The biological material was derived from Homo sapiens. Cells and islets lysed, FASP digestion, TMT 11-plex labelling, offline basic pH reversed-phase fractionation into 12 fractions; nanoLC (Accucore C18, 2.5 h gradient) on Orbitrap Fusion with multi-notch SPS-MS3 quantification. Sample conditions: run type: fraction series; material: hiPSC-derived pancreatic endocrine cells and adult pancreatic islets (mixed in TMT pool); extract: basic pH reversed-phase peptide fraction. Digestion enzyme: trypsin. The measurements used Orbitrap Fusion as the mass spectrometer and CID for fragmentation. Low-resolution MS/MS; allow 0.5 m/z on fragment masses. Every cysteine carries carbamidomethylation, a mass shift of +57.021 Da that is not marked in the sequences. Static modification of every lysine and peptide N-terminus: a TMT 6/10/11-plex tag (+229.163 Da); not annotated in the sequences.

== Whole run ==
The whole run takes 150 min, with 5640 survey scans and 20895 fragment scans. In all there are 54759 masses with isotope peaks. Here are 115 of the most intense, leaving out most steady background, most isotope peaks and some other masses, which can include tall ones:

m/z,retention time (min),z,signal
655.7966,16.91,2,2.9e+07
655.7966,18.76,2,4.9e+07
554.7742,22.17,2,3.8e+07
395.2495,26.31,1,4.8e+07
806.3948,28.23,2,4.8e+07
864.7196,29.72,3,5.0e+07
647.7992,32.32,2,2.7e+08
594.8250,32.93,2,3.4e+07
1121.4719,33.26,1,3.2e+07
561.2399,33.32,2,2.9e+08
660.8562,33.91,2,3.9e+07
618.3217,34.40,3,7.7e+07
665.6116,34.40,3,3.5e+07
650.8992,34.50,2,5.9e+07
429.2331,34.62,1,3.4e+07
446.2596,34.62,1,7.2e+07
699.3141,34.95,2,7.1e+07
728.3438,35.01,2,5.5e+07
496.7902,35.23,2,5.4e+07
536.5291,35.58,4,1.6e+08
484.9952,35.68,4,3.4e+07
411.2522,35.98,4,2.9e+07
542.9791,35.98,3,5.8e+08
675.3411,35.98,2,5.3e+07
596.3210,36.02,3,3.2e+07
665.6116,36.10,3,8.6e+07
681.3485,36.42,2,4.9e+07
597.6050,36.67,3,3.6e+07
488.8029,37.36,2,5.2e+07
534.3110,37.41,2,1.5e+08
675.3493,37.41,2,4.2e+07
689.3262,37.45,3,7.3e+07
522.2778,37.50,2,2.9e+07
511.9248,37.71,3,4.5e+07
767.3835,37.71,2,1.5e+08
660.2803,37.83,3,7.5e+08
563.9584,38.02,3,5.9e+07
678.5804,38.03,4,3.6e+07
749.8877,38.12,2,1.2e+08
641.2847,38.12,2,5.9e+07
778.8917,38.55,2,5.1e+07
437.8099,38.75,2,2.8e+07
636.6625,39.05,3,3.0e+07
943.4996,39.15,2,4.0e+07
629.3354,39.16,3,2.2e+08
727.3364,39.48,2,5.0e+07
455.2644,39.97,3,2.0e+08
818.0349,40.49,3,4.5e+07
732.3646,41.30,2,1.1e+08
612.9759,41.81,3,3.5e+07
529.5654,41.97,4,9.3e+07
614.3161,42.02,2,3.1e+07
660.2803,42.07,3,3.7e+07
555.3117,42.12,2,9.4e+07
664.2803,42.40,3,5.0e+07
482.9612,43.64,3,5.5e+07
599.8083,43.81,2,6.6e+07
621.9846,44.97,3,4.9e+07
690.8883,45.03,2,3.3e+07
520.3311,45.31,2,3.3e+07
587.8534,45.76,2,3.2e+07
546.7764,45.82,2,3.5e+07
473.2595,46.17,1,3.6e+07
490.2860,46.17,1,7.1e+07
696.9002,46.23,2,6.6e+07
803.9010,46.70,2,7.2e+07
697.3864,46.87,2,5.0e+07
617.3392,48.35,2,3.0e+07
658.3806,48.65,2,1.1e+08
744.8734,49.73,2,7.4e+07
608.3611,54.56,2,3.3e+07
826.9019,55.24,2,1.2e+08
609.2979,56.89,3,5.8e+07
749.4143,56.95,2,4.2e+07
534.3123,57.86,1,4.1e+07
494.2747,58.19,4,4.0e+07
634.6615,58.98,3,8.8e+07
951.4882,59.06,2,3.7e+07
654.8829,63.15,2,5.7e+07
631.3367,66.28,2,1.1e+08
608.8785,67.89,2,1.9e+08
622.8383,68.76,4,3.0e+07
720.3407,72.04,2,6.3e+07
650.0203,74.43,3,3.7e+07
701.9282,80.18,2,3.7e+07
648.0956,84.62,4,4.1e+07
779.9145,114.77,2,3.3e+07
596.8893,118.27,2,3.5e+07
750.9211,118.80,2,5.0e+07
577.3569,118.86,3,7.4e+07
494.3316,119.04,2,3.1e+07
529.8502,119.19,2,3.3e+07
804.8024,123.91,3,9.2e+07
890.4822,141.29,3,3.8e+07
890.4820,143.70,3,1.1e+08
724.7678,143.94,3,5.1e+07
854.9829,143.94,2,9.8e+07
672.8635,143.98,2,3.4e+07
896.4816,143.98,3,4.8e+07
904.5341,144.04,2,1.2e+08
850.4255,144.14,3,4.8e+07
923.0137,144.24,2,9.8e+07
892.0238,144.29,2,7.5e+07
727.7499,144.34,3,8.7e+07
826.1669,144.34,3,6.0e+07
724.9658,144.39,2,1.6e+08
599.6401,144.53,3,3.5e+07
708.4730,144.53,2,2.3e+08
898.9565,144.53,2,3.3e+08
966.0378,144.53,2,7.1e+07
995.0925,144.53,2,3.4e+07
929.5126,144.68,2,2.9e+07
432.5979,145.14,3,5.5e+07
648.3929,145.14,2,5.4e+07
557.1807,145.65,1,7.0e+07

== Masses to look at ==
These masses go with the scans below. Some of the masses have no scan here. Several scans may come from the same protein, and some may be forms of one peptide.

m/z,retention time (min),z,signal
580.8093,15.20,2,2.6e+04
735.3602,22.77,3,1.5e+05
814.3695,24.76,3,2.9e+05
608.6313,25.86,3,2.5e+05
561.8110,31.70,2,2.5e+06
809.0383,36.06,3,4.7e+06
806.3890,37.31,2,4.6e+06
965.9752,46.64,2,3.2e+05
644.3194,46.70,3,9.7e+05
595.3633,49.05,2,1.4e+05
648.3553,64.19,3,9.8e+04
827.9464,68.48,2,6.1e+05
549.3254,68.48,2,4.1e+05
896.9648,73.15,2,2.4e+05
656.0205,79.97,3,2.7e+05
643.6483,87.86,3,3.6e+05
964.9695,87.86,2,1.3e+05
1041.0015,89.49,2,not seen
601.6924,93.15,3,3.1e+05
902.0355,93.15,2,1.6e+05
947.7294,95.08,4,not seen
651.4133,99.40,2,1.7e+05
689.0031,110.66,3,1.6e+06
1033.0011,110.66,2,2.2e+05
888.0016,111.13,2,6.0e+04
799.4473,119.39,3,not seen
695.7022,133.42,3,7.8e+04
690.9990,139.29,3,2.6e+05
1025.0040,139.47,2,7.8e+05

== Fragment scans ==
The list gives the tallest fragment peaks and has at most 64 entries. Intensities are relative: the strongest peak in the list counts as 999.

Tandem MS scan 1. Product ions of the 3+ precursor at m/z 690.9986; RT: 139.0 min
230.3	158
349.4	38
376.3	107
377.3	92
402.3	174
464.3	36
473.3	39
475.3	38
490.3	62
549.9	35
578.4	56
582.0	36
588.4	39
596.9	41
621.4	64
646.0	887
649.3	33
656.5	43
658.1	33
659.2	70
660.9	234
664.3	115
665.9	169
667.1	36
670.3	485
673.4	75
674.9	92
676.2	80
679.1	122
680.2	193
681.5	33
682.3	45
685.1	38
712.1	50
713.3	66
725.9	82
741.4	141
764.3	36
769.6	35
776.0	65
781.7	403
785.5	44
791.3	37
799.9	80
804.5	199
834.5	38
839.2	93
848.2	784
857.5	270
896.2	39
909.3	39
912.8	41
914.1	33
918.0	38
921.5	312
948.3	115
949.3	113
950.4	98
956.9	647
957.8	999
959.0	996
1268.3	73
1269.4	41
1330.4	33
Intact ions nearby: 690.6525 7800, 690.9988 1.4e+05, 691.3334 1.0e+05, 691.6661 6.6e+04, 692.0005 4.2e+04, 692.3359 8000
Suggested sequence: FSGGYPALMDCMNK with a sodium ion in place of a proton (+21.982 Da); the site is not settled
Estimated confidence: 90%
From: Protein NipSnap homolog 1 (NIPSNAP1, Q9BPW8)
Explained peaks:
349.4: a1
376.3: y1
464.3: b2
473.3: y2-NH3
490.3: y2
578.4: b4
582.0: y7^2
621.4: y3
646.0: b10^2
665.9: y9^2
725.9: b11^2
741.4: b5
776.0: y11^2
781.7: y4
791.3: b12^2
804.5: y12^2
848.2: y13^2
909.3: b7

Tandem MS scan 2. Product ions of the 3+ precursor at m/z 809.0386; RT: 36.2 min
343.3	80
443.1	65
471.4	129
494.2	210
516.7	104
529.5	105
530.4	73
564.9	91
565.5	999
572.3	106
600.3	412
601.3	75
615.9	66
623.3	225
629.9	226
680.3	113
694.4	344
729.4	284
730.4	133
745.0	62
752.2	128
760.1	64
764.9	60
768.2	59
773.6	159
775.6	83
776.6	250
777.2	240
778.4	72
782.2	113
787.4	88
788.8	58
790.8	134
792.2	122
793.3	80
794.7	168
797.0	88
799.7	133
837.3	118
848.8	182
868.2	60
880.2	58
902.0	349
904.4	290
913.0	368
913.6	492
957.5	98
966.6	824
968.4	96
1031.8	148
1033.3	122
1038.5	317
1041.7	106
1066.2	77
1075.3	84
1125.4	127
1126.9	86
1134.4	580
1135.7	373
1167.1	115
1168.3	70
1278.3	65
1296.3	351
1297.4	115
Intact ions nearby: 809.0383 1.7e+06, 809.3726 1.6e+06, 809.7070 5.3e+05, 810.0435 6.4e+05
Suggested sequence: LQEEREDEEASQEEMSTR
Estimated confidence: 99%
From: Sestrin-3 (SESN3, P58005)
Explained peaks:
343.3: b1
471.4: b2
494.2: y4
565.5: b7^2
572.3: a3
600.3: b3
601.3: b3 M+1
623.3: y5
629.9: b8^2
694.4: b9^2
729.4: b4
730.4: b4 M+1
752.2: y6
773.6: b11^2
837.3: b12^2
848.8: y14^2
902.0: b13^2
904.4: y15-H2O^2
913.6: y15^2
957.5: b14-H2O^2
966.6: b14^2
1038.5: y9
1075.3: b16^2

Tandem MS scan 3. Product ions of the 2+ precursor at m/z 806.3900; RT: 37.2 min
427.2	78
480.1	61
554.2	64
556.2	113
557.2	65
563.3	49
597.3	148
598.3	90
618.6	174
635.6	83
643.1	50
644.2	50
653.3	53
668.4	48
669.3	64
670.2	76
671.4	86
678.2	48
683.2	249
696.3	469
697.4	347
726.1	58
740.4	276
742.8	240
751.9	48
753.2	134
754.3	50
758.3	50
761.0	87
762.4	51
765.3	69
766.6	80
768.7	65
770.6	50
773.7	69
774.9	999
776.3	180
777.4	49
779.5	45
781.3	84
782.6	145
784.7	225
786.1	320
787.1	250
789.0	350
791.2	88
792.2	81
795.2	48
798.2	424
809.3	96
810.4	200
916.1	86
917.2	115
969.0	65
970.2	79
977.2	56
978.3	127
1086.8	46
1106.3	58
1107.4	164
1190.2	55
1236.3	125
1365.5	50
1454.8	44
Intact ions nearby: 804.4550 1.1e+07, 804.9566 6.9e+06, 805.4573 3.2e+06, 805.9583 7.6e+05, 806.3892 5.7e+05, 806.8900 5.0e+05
Suggested sequence: HTEVLPAEEEND
Estimated confidence: 70%
From: Enhancer of mRNA-decapping protein 4 (EDC4, Q6P2E9), if the peptide is right
Explained peaks:
597.3: b3
668.4: a4
696.3: b4
781.3: a5
791.2: b5-H2O
798.2: prec-NH3^2
809.3: b5
916.1: y8

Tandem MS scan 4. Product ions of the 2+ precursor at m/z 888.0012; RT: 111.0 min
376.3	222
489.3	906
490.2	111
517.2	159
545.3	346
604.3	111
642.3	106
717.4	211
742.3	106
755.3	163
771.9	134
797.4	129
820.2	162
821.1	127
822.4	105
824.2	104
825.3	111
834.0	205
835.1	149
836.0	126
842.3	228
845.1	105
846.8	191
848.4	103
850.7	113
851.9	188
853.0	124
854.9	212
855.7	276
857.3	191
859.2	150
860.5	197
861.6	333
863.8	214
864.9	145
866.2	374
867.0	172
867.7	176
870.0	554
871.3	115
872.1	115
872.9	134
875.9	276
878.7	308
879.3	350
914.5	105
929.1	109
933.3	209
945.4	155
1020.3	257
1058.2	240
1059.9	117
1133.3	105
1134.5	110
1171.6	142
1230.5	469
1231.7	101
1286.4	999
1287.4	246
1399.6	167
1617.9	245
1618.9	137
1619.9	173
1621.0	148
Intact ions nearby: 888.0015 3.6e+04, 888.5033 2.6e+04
Suggested sequence: SNNPLSSELDLK
Estimated confidence: 99%
From: Teneurin-2 (TENM2, Q9NT68)
Explained peaks:
376.3: y1
489.3: y2
490.2: y2 M+1
517.2: a3
545.3: b3
604.3: y3
642.3: b4
717.4: y4
755.3: b5
824.2: b6-H2O
825.3: b6-NH3
842.3: b6
879.3: prec-H2O^2
933.3: y6
1020.3: y7
1058.2: b8
1133.3: y8
1171.6: b9
1230.5: y9
1231.7: y9 M+1
1286.4: b10
1287.4: b10 M+1
1399.6: b11

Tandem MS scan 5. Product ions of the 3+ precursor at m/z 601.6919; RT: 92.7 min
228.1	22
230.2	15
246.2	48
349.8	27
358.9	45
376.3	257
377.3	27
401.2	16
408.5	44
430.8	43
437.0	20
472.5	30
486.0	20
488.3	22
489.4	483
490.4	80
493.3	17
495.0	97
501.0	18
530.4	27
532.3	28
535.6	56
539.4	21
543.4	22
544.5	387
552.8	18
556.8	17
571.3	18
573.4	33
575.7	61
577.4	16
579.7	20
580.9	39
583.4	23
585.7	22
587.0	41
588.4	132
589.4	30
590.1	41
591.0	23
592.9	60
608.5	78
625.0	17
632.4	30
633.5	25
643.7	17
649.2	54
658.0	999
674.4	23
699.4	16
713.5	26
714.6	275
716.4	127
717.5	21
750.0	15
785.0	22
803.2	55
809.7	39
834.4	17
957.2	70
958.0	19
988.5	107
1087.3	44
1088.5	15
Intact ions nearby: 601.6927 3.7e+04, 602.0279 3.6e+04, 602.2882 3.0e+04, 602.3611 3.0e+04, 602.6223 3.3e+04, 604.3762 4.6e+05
Suggested sequence: EITTEGQVQVLK
Estimated confidence: 99%
From: Importin-11 (IPO11, Q9UI26)
Explained peaks:
376.3: y1
377.3: y1 M+1
430.8: b6^2
489.4: y2
490.4: y2 M+1
495.0: b7^2
544.5: b8^2
573.4: b3
588.4: y3
589.4: y3 M+1
608.5: b9^2
658.0: b10^2
674.4: b4
714.6: b11^2
716.4: y4
717.5: y4 M+1
803.2: b5
988.5: b7

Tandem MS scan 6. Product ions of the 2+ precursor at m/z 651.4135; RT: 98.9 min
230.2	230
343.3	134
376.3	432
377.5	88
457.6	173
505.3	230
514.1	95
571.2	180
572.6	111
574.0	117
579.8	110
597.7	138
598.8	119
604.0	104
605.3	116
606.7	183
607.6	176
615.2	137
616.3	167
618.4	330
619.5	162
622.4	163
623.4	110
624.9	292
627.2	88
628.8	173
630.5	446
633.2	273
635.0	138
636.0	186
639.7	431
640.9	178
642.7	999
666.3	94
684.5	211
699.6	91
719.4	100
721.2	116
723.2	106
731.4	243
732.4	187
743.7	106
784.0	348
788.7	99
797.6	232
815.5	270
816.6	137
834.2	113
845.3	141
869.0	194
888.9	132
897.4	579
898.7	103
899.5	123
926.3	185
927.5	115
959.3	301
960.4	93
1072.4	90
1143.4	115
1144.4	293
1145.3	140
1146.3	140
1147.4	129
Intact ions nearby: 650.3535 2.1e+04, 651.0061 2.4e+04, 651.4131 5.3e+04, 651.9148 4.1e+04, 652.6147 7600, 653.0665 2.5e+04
Suggested sequence: INNILEK
Estimated confidence: 99%
From: Nesprin-2 (SYNE2, Q8WXH0)
Explained peaks:
343.3: b1
376.3: y1
377.5: y1 M+1
505.3: y2
571.2: b3
618.4: y3
619.5: y3 M+1
642.7: prec-H2O^2
684.5: b4
731.4: y4
797.6: b5
845.3: y5
959.3: y6
960.4: y6 M+1

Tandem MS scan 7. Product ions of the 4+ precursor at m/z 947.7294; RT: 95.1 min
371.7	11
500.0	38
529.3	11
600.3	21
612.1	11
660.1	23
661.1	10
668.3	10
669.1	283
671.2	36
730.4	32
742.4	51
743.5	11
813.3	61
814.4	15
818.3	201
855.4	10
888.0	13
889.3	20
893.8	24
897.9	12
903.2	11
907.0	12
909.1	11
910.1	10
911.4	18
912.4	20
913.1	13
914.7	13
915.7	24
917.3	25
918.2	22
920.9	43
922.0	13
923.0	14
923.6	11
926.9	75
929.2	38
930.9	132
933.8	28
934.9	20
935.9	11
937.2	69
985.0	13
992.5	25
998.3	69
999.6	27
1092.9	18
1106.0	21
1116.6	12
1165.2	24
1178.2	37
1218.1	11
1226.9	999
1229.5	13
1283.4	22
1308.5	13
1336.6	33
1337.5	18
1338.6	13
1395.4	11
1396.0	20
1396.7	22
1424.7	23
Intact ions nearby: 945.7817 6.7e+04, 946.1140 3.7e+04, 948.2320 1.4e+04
Suggested sequence: DLAAAAAQGPQLPPPQAQPQPSGTGGGVSGQDRYDR
Estimated confidence: 90%
From: Interferon regulatory factor 2-binding protein 1 (IRF2BP1, Q8IU81)
Explained peaks:
600.3: b4
669.1: b12^2
671.2: b5
742.4: b6
743.5: b6 M+1
813.3: b7
814.4: b7 M+1
818.3: y24^3
917.3: y18^2
930.9: y27^3
992.5: y29^3
998.3: b9
1178.2: y23^2
1226.9: y24^2
1336.6: b12
1337.5: b12 M+1
1396.7: b28^2

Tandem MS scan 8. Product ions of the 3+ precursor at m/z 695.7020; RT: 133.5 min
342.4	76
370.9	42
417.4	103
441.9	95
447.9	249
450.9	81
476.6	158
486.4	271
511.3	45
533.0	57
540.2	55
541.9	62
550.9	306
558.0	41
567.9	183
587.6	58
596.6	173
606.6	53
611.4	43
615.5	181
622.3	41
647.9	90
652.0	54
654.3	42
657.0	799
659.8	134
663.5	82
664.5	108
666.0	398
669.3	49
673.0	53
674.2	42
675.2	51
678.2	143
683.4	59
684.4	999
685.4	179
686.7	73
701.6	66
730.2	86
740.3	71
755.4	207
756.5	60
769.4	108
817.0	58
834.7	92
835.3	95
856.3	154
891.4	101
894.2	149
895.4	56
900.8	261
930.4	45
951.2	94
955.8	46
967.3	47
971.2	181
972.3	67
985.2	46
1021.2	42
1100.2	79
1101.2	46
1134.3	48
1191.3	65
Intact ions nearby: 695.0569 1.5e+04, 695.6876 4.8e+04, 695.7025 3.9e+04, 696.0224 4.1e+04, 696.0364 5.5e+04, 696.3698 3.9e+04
Suggested sequence: QVLCYQLGPGPGPWQR
Estimated confidence: 60%
From: Serine/threonine-protein kinase MRCK gamma (CDC42BPG, Q6DT37), if the peptide is right
Explained peaks:
447.9: y8^2
476.6: y9^2
533.0: y10^2
567.9: b7^2
596.6: b8^2 or y11^2
664.5: b10-H2O^2
678.2: y12^2
740.3: y6

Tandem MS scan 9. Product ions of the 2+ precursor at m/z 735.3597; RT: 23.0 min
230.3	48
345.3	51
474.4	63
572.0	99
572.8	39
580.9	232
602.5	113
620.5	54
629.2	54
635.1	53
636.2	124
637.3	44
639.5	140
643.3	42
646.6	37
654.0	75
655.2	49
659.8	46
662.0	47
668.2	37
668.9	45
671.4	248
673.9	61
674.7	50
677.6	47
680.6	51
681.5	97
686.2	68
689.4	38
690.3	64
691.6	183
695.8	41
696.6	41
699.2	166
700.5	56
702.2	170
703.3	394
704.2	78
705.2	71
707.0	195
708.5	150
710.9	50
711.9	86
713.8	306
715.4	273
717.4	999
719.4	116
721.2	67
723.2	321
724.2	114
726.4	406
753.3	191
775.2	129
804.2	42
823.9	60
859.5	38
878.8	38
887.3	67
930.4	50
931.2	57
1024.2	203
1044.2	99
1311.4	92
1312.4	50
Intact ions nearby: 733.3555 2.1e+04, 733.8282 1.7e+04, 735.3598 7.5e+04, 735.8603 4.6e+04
Suggested sequence: DEQDSYIQSR
Estimated confidence: 85%
From: Syntaxin-5 (STX5, Q13190)
Explained peaks:
345.3: b1
474.4: b2
602.5: b3
689.4: a4
699.2: b4-H2O
700.5: b4-NH3
717.4: b4
726.4: prec-H2O^2
753.3: y6

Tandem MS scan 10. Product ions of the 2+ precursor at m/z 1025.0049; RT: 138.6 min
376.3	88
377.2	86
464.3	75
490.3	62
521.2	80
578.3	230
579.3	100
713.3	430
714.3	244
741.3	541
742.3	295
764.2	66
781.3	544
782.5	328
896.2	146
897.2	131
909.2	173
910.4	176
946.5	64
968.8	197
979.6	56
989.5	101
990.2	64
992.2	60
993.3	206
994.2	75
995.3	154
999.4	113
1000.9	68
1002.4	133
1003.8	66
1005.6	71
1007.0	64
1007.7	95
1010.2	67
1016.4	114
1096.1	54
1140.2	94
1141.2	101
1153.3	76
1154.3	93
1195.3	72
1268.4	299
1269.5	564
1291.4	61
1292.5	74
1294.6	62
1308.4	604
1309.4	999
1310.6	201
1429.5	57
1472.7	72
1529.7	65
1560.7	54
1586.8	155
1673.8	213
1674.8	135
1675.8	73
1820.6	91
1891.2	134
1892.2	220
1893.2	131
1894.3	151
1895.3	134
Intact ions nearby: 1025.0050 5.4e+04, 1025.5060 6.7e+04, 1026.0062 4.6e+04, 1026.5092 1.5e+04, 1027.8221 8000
Against scan 1, this peptide measures about 21.98 Da lighter. Recurring here: scan 1's b2, b4, b5, b7, y1, y2 and y4.
Suggested sequence: FSGGYPALMDCMNK
Estimated confidence: 99%
From: Protein NipSnap homolog 1 (NIPSNAP1, Q9BPW8)
Explained peaks:
376.3: y1
464.3: b2
490.3: y2
521.2: b3
578.3: b4
579.3: b4 M+1
713.3: a5
741.3: b5
742.3: b5 M+1
764.2: y4-NH3
781.3: y4
782.5: y4 M+1
896.2: y5
909.2: b7
1010.2: y6-NH3
1140.2: y7
1153.3: b9
1268.4: b10
1291.4: y9-NH3
1308.4: y9
1673.8: b13
1674.8: b13 M+1

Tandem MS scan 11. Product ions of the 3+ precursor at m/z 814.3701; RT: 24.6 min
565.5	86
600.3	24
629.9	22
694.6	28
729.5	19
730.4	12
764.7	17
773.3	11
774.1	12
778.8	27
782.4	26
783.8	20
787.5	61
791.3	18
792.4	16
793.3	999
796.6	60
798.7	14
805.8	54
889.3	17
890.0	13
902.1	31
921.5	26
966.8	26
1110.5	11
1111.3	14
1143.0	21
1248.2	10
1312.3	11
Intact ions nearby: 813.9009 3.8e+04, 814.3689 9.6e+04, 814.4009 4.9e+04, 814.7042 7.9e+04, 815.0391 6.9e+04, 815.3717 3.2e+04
Compared with scan 2, the neutral mass is about 15.99 Da heavier. The peaks in common include scan 2's b3, b7^2, b8^2, b13^2 and b14^2. Moved by the same mass, divided by the ion's charge: that scan's y15^2 to 921.5.
Suggested sequence: LQEEREDEEASQEEM(+15.99)STR
Estimated confidence: 90%
From: Sestrin-3 (SESN3, P58005)
Explained peaks:
565.5: b7^2
600.3: b3
629.9: b8^2
778.8: y13^2
902.1: b13^2
921.5: y15^2
966.8: b14^2

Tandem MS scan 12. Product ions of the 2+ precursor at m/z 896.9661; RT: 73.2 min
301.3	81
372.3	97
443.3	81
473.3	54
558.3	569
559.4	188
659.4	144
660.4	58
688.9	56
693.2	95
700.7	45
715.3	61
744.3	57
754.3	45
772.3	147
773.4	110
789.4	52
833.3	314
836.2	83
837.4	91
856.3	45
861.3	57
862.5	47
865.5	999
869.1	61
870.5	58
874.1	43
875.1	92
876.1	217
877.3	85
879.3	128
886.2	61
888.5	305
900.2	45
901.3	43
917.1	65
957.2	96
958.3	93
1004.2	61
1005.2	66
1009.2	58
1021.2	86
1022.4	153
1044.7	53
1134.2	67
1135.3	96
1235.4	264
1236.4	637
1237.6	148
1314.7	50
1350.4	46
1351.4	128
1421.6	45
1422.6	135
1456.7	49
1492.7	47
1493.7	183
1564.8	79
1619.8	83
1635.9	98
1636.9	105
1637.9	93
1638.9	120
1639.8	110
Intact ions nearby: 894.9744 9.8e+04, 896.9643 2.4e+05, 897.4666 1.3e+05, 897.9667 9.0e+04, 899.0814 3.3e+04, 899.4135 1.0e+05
Suggested sequence: AAADTLQGPMQAAYR
Estimated confidence: 99%
From: Enhancer of mRNA-decapping protein 4 (EDC4, Q6P2E9)
Explained peaks:
301.3: b1
372.3: b2
443.3: b3
558.3: b4
559.4: b4 M+1
659.4: b5
660.4: b5 M+1
744.3: a6
754.3: b6-H2O
772.3: b6
836.2: y7
957.2: b8
1021.2: y9
1235.4: y11
1350.4: y12
1421.6: y13
1492.7: y14

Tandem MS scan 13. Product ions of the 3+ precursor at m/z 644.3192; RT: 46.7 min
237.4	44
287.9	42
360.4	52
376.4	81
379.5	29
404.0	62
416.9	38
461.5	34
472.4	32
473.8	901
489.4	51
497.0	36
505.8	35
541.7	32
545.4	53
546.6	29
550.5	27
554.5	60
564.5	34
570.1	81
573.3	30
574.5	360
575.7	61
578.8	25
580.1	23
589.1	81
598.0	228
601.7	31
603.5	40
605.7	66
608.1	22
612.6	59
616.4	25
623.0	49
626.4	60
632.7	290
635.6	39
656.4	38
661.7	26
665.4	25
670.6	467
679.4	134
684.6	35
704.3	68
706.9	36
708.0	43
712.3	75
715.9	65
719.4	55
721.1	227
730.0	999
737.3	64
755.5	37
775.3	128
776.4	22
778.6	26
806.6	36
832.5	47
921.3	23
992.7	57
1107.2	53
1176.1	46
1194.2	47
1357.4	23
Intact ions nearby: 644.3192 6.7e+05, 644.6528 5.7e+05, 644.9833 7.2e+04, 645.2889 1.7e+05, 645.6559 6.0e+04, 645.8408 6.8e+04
Suggested sequence: CVGGTAGCDSYTPK
Estimated confidence: 99%
From: Store-operated calcium entry-associated regulatory factor (SARAF, Q96BY9)
Explained peaks:
376.4: y1
416.9: b7^2
473.8: y2
489.4: b2
497.0: b8^2
550.5: y7^2
554.5: b9^2
570.1: y8-H2O^2
574.5: y3
578.8: y8^2
589.1: b10-H2O^2
598.0: b10^2
603.5: b4
670.6: b11-H2O^2
679.4: b11^2
704.3: b5
721.1: b12-H2O^2
730.0: b12^2
775.3: b6
776.4: b6 M+1
778.6: b13^2
806.6: y5-H2O
832.5: b7
992.7: b8

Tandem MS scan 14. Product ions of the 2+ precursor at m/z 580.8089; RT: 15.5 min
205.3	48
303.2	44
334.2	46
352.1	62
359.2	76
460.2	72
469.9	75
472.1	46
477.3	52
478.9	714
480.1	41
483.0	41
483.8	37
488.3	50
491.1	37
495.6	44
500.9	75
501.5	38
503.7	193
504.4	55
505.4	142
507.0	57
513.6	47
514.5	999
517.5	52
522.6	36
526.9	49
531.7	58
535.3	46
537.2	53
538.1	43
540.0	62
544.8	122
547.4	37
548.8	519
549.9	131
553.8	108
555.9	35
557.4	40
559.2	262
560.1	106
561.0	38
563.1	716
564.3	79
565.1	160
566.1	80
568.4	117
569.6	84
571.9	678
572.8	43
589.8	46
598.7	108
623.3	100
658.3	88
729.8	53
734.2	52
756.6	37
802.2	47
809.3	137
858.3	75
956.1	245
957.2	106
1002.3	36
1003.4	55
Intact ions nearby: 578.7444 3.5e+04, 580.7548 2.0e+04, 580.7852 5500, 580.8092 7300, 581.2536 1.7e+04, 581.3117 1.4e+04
Suggested sequence: EEAVAEGAR
Estimated confidence: 95%
From: Interferon regulatory factor 2-binding protein 1 (IRF2BP1, Q8IU81)
Explained peaks:
303.2: y3
359.2: b1
460.2: a2
488.3: b2
559.2: b3
560.1: b3 M+1
571.9: prec-H2O^2
658.3: b4
858.3: b6

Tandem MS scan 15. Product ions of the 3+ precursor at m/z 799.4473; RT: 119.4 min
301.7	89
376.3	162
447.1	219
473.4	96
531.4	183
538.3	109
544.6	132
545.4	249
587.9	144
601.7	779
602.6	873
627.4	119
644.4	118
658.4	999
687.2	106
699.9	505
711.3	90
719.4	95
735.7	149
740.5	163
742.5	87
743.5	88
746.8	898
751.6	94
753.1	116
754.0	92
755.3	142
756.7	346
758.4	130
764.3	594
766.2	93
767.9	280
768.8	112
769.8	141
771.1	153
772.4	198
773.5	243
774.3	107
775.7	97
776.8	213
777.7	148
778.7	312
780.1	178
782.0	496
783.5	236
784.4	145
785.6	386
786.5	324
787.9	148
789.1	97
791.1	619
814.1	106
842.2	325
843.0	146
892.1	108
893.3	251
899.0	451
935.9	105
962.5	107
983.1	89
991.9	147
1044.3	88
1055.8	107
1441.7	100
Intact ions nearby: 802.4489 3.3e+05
Suggested sequence: no reliable match

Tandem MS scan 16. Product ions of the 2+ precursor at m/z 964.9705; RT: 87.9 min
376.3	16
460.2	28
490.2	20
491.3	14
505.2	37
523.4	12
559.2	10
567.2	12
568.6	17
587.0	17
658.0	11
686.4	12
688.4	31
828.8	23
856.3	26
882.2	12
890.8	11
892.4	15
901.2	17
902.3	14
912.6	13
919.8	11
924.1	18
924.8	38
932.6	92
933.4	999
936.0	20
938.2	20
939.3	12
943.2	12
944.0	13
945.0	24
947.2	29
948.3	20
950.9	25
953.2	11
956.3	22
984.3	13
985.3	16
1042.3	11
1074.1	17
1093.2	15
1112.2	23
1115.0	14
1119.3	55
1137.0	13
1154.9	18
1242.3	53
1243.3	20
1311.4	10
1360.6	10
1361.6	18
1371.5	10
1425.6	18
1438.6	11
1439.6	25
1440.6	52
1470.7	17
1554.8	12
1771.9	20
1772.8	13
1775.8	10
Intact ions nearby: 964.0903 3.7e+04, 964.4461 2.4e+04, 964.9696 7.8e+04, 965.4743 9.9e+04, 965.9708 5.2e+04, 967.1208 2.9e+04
Suggested sequence: CDFTQM(+15.99)SQYFK
Estimated confidence: 90%
From: DNA topoisomerase 1 (TOP1, P11387)
Explained peaks:
505.2: b2

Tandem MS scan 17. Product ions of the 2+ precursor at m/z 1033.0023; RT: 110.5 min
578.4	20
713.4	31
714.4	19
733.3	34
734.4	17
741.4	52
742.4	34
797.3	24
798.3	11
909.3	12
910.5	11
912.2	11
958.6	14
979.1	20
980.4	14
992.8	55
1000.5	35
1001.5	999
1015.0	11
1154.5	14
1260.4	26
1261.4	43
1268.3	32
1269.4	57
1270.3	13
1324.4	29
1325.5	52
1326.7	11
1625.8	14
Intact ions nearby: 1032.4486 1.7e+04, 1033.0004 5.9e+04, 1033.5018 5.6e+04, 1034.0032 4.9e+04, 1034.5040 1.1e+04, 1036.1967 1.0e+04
Compared with scan 10, this peptide measures about 15.99 Da heavier. Shared peaks include that scan's b5, b7 and b10. Shifted by that mass: scan 10's y4 to 797.3, y9 to 1324.4.
Suggested sequence: FSGGYPALMDCM(+15.99)NK
Estimated confidence: 90%
From: Protein NipSnap homolog 1 (NIPSNAP1, Q9BPW8)
Explained peaks:
713.4: a5
741.4: b5
797.3: y4
798.3: y4 M+1
909.3: b7
1268.3: b10
1324.4: y9

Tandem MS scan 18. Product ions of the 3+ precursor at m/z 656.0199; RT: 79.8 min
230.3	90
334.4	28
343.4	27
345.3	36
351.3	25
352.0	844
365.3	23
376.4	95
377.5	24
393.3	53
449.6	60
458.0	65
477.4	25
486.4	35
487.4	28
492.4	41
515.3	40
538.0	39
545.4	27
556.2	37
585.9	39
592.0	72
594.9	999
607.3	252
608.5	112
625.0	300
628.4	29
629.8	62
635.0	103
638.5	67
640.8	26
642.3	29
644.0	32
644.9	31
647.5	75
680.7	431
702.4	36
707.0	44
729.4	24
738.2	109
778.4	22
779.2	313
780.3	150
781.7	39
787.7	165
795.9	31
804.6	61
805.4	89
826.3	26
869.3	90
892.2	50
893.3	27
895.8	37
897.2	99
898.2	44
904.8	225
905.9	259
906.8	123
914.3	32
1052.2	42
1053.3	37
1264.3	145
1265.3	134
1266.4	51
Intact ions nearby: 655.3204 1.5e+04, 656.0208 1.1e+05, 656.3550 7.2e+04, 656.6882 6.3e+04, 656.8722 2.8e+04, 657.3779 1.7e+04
Suggested sequence: YVDGDLCPDGIRK
Estimated confidence: 99%
From: Cation-independent mannose-6-phosphate receptor (IGF2R, P11717)
Explained peaks:
352.0: y4^2
365.3: a1
376.4: y1
377.5: y1 M+1
393.3: b1
458.0: y6^2
515.3: y2-NH3
538.0: y7^2
607.3: b3
608.5: b3 M+1
628.4: y3-NH3
680.7: y10^2
702.4: y4
738.2: y11^2
779.2: b5
780.3: b5 M+1
787.7: y12^2
795.9: b12^2
1264.3: b9
1265.3: b9 M+1

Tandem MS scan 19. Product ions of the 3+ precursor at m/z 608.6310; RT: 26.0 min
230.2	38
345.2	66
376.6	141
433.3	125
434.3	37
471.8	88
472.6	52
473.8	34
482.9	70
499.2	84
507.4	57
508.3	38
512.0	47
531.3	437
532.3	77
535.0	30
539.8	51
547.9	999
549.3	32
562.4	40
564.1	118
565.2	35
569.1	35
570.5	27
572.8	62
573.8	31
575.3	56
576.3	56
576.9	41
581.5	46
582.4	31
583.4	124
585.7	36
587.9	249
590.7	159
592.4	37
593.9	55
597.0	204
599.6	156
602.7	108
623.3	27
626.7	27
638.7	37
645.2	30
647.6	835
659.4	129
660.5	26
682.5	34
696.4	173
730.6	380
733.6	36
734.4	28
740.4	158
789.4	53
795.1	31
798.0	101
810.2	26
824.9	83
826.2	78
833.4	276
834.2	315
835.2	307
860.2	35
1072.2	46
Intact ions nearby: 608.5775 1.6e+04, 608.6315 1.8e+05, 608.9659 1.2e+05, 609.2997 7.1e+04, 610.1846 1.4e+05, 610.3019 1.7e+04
Suggested sequence: DADSQNPDAPEGK + a sodium ion in place of a proton (+21.982 Da) (site open)
Estimated confidence: 90%
From: Coatomer subunit alpha (COPA, P53621)
Explained peaks:
345.2: b1
433.3: y2
482.9: y7^2
531.3: b3
532.3: b3 M+1
539.8: y8^2
547.9: b8^2
562.4: y3
583.4: b9^2
602.7: prec-H2O^3
647.6: y10^2
659.4: y4
660.5: y4 M+1
730.6: y5
740.4: y12^2

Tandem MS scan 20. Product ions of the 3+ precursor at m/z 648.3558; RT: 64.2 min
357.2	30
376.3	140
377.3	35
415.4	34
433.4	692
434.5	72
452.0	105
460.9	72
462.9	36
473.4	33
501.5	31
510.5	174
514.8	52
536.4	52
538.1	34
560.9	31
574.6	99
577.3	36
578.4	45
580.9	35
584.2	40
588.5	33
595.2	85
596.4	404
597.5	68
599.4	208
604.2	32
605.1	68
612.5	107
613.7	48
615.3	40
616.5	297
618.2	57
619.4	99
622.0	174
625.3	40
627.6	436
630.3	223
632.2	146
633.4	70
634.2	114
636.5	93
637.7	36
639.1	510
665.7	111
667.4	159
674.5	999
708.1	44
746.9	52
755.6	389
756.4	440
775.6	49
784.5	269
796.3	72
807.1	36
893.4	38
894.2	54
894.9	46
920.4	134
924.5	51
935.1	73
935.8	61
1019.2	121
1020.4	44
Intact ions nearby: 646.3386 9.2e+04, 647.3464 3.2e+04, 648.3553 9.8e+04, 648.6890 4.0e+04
Suggested sequence: ASSSSGTIVQEAYGK
Estimated confidence: 99%
From: Nesprin-2 (SYNE2, Q8WXH0)
Explained peaks:
376.3: y1
377.3: y1 M+1
433.4: y2
434.5: y2 M+1
452.0: b8-H2O^2
510.5: b9^2
574.6: b10^2
596.4: y3
597.5: y3 M+1
619.4: y9^2
639.1: b11^2
667.4: y4
674.5: b12^2
756.4: b13^2
784.5: b14^2
920.4: b8
924.5: y6

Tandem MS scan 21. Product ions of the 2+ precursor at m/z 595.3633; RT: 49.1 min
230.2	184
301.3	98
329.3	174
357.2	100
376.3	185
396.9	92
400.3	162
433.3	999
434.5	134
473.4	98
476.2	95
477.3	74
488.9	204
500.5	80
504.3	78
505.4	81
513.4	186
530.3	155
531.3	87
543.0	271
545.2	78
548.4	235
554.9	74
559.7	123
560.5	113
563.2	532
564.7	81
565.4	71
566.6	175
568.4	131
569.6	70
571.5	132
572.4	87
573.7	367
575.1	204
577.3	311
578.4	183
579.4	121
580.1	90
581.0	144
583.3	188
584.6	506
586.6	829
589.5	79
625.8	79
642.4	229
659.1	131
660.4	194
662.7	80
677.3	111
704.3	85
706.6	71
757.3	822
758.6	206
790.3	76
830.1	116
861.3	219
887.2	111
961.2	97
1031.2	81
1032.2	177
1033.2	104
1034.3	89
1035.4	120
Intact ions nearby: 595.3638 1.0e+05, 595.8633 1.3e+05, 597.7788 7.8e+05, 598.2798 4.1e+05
Suggested sequence: VALEDGK
Estimated confidence: 99%
From: Dihydropyrimidinase-related protein 4 (DPYSL4, O14531)
Explained peaks:
301.3: a1
329.3: b1
376.3: y1
400.3: b2
433.3: y2
434.5: y2 M+1
513.4: b3
530.3: y3-H2O
548.4: y3
586.6: prec-H2O^2
642.4: b4
660.4: y4-NH3
677.3: y4
757.3: b5

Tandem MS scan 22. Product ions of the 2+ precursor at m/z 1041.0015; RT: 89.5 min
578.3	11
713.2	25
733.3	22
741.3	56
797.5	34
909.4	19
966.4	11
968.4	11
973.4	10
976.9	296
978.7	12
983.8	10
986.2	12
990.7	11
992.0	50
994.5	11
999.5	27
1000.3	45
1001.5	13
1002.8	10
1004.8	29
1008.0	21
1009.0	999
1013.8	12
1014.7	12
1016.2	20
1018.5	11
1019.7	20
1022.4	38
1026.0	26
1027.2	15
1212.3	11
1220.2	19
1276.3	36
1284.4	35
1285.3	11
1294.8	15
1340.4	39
Against scan 17, the neutral mass is about 16.00 Da heavier. Recurring here: scan 17's b5 and y4. Moved by the same mass: that scan's b10 to 1284.4, y9 to 1340.4.
Suggested sequence: FSGGYPALM(+15.99)DCM(+15.99)NK
Estimated confidence: 90%
From: Protein NipSnap homolog 1 (NIPSNAP1, Q9BPW8)
Explained peaks:
713.2: a5
741.3: b5
797.5: y4
1022.4: b8
1284.4: b10
1285.3: b10 M+1
1340.4: y9

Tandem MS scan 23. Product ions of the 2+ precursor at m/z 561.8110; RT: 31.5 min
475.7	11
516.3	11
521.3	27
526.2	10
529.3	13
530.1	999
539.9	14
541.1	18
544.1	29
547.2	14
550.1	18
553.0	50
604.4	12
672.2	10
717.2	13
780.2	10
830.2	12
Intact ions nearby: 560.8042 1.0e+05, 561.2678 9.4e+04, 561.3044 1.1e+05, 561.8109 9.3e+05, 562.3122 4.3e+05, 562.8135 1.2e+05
Suggested sequence: ILNM(+15.99)SSGR
Estimated confidence: 90%
From: 3-hydroxyisobutyrate dehydrogenase, mitochondrial (HIBADH, P31937)
Explained peaks: no assignments

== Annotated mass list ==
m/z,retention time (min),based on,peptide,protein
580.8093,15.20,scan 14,EEAVAEGAR,IRF2BP1
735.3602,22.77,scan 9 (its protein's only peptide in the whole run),DEQDSYIQSR,STX5 (rests on one peptide)
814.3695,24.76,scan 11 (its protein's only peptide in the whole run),LQEEREDEEASQEEM(+15.99)STR,SESN3 (rests on one peptide)
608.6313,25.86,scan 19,"DADSQNPDAPEGK, carrying a sodium ion in place of a proton (+21.982 Da) at an undetermined site",COPA
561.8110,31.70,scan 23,ILNM(+15.99)SSGR,HIBADH
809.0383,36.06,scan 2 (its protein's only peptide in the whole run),LQEEREDEEASQEEMSTR,SESN3 (rests on one peptide)
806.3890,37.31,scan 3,HTEVLPAEEEND (uncertain),"EDC4, if the peptide is right"
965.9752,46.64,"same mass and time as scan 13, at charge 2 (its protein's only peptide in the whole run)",CVGGTAGCDSYTPK,SARAF (rests on one peptide)
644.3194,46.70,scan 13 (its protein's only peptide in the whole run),CVGGTAGCDSYTPK,SARAF (rests on one peptide)
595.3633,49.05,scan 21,VALEDGK,DPYSL4
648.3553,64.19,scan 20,ASSSSGTIVQEAYGK,SYNE2
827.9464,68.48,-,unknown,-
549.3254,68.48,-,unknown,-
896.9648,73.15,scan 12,AAADTLQGPMQAAYR,EDC4
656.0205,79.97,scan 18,YVDGDLCPDGIRK,IGF2R
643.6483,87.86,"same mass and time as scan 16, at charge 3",CDFTQM(+15.99)SQYFK,TOP1
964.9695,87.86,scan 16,CDFTQM(+15.99)SQYFK,TOP1
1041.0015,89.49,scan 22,FSGGYPALM(+15.99)DCM(+15.99)NK,NIPSNAP1
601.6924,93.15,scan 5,EITTEGQVQVLK,IPO11
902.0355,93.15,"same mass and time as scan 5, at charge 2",EITTEGQVQVLK,IPO11
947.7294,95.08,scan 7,DLAAAAAQGPQLPPPQAQPQPSGTGGGVSGQDRYDR,IRF2BP1
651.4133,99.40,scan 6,INNILEK,SYNE2
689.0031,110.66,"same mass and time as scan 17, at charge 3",FSGGYPALMDCM(+15.99)NK,NIPSNAP1
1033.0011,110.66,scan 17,FSGGYPALMDCM(+15.99)NK,NIPSNAP1
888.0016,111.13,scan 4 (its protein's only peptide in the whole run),SNNPLSSELDLK,TENM2 (rests on one peptide)
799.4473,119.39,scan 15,unknown,-
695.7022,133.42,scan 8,QVLCYQLGPGPGPWQR (uncertain),"CDC42BPG, if the peptide is right"
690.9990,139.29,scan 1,"FSGGYPALMDCMNK, carrying a sodium ion in place of a proton (+21.982 Da) at an undetermined site",NIPSNAP1
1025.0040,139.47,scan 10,FSGGYPALMDCMNK,NIPSNAP1

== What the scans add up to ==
- Scans 6 and 20: 2 peptides of Nesprin-2 (SYNE2, Q8WXH0). These scans cover residues 470-476 and 4155-4169 of its 6885 residues.
- Scans 7 and 14: 2 peptides of Interferon regulatory factor 2-binding protein 1 (IRF2BP1, Q8IU81). These scans cover residues 79-114 and 143-151 of its 584 residues.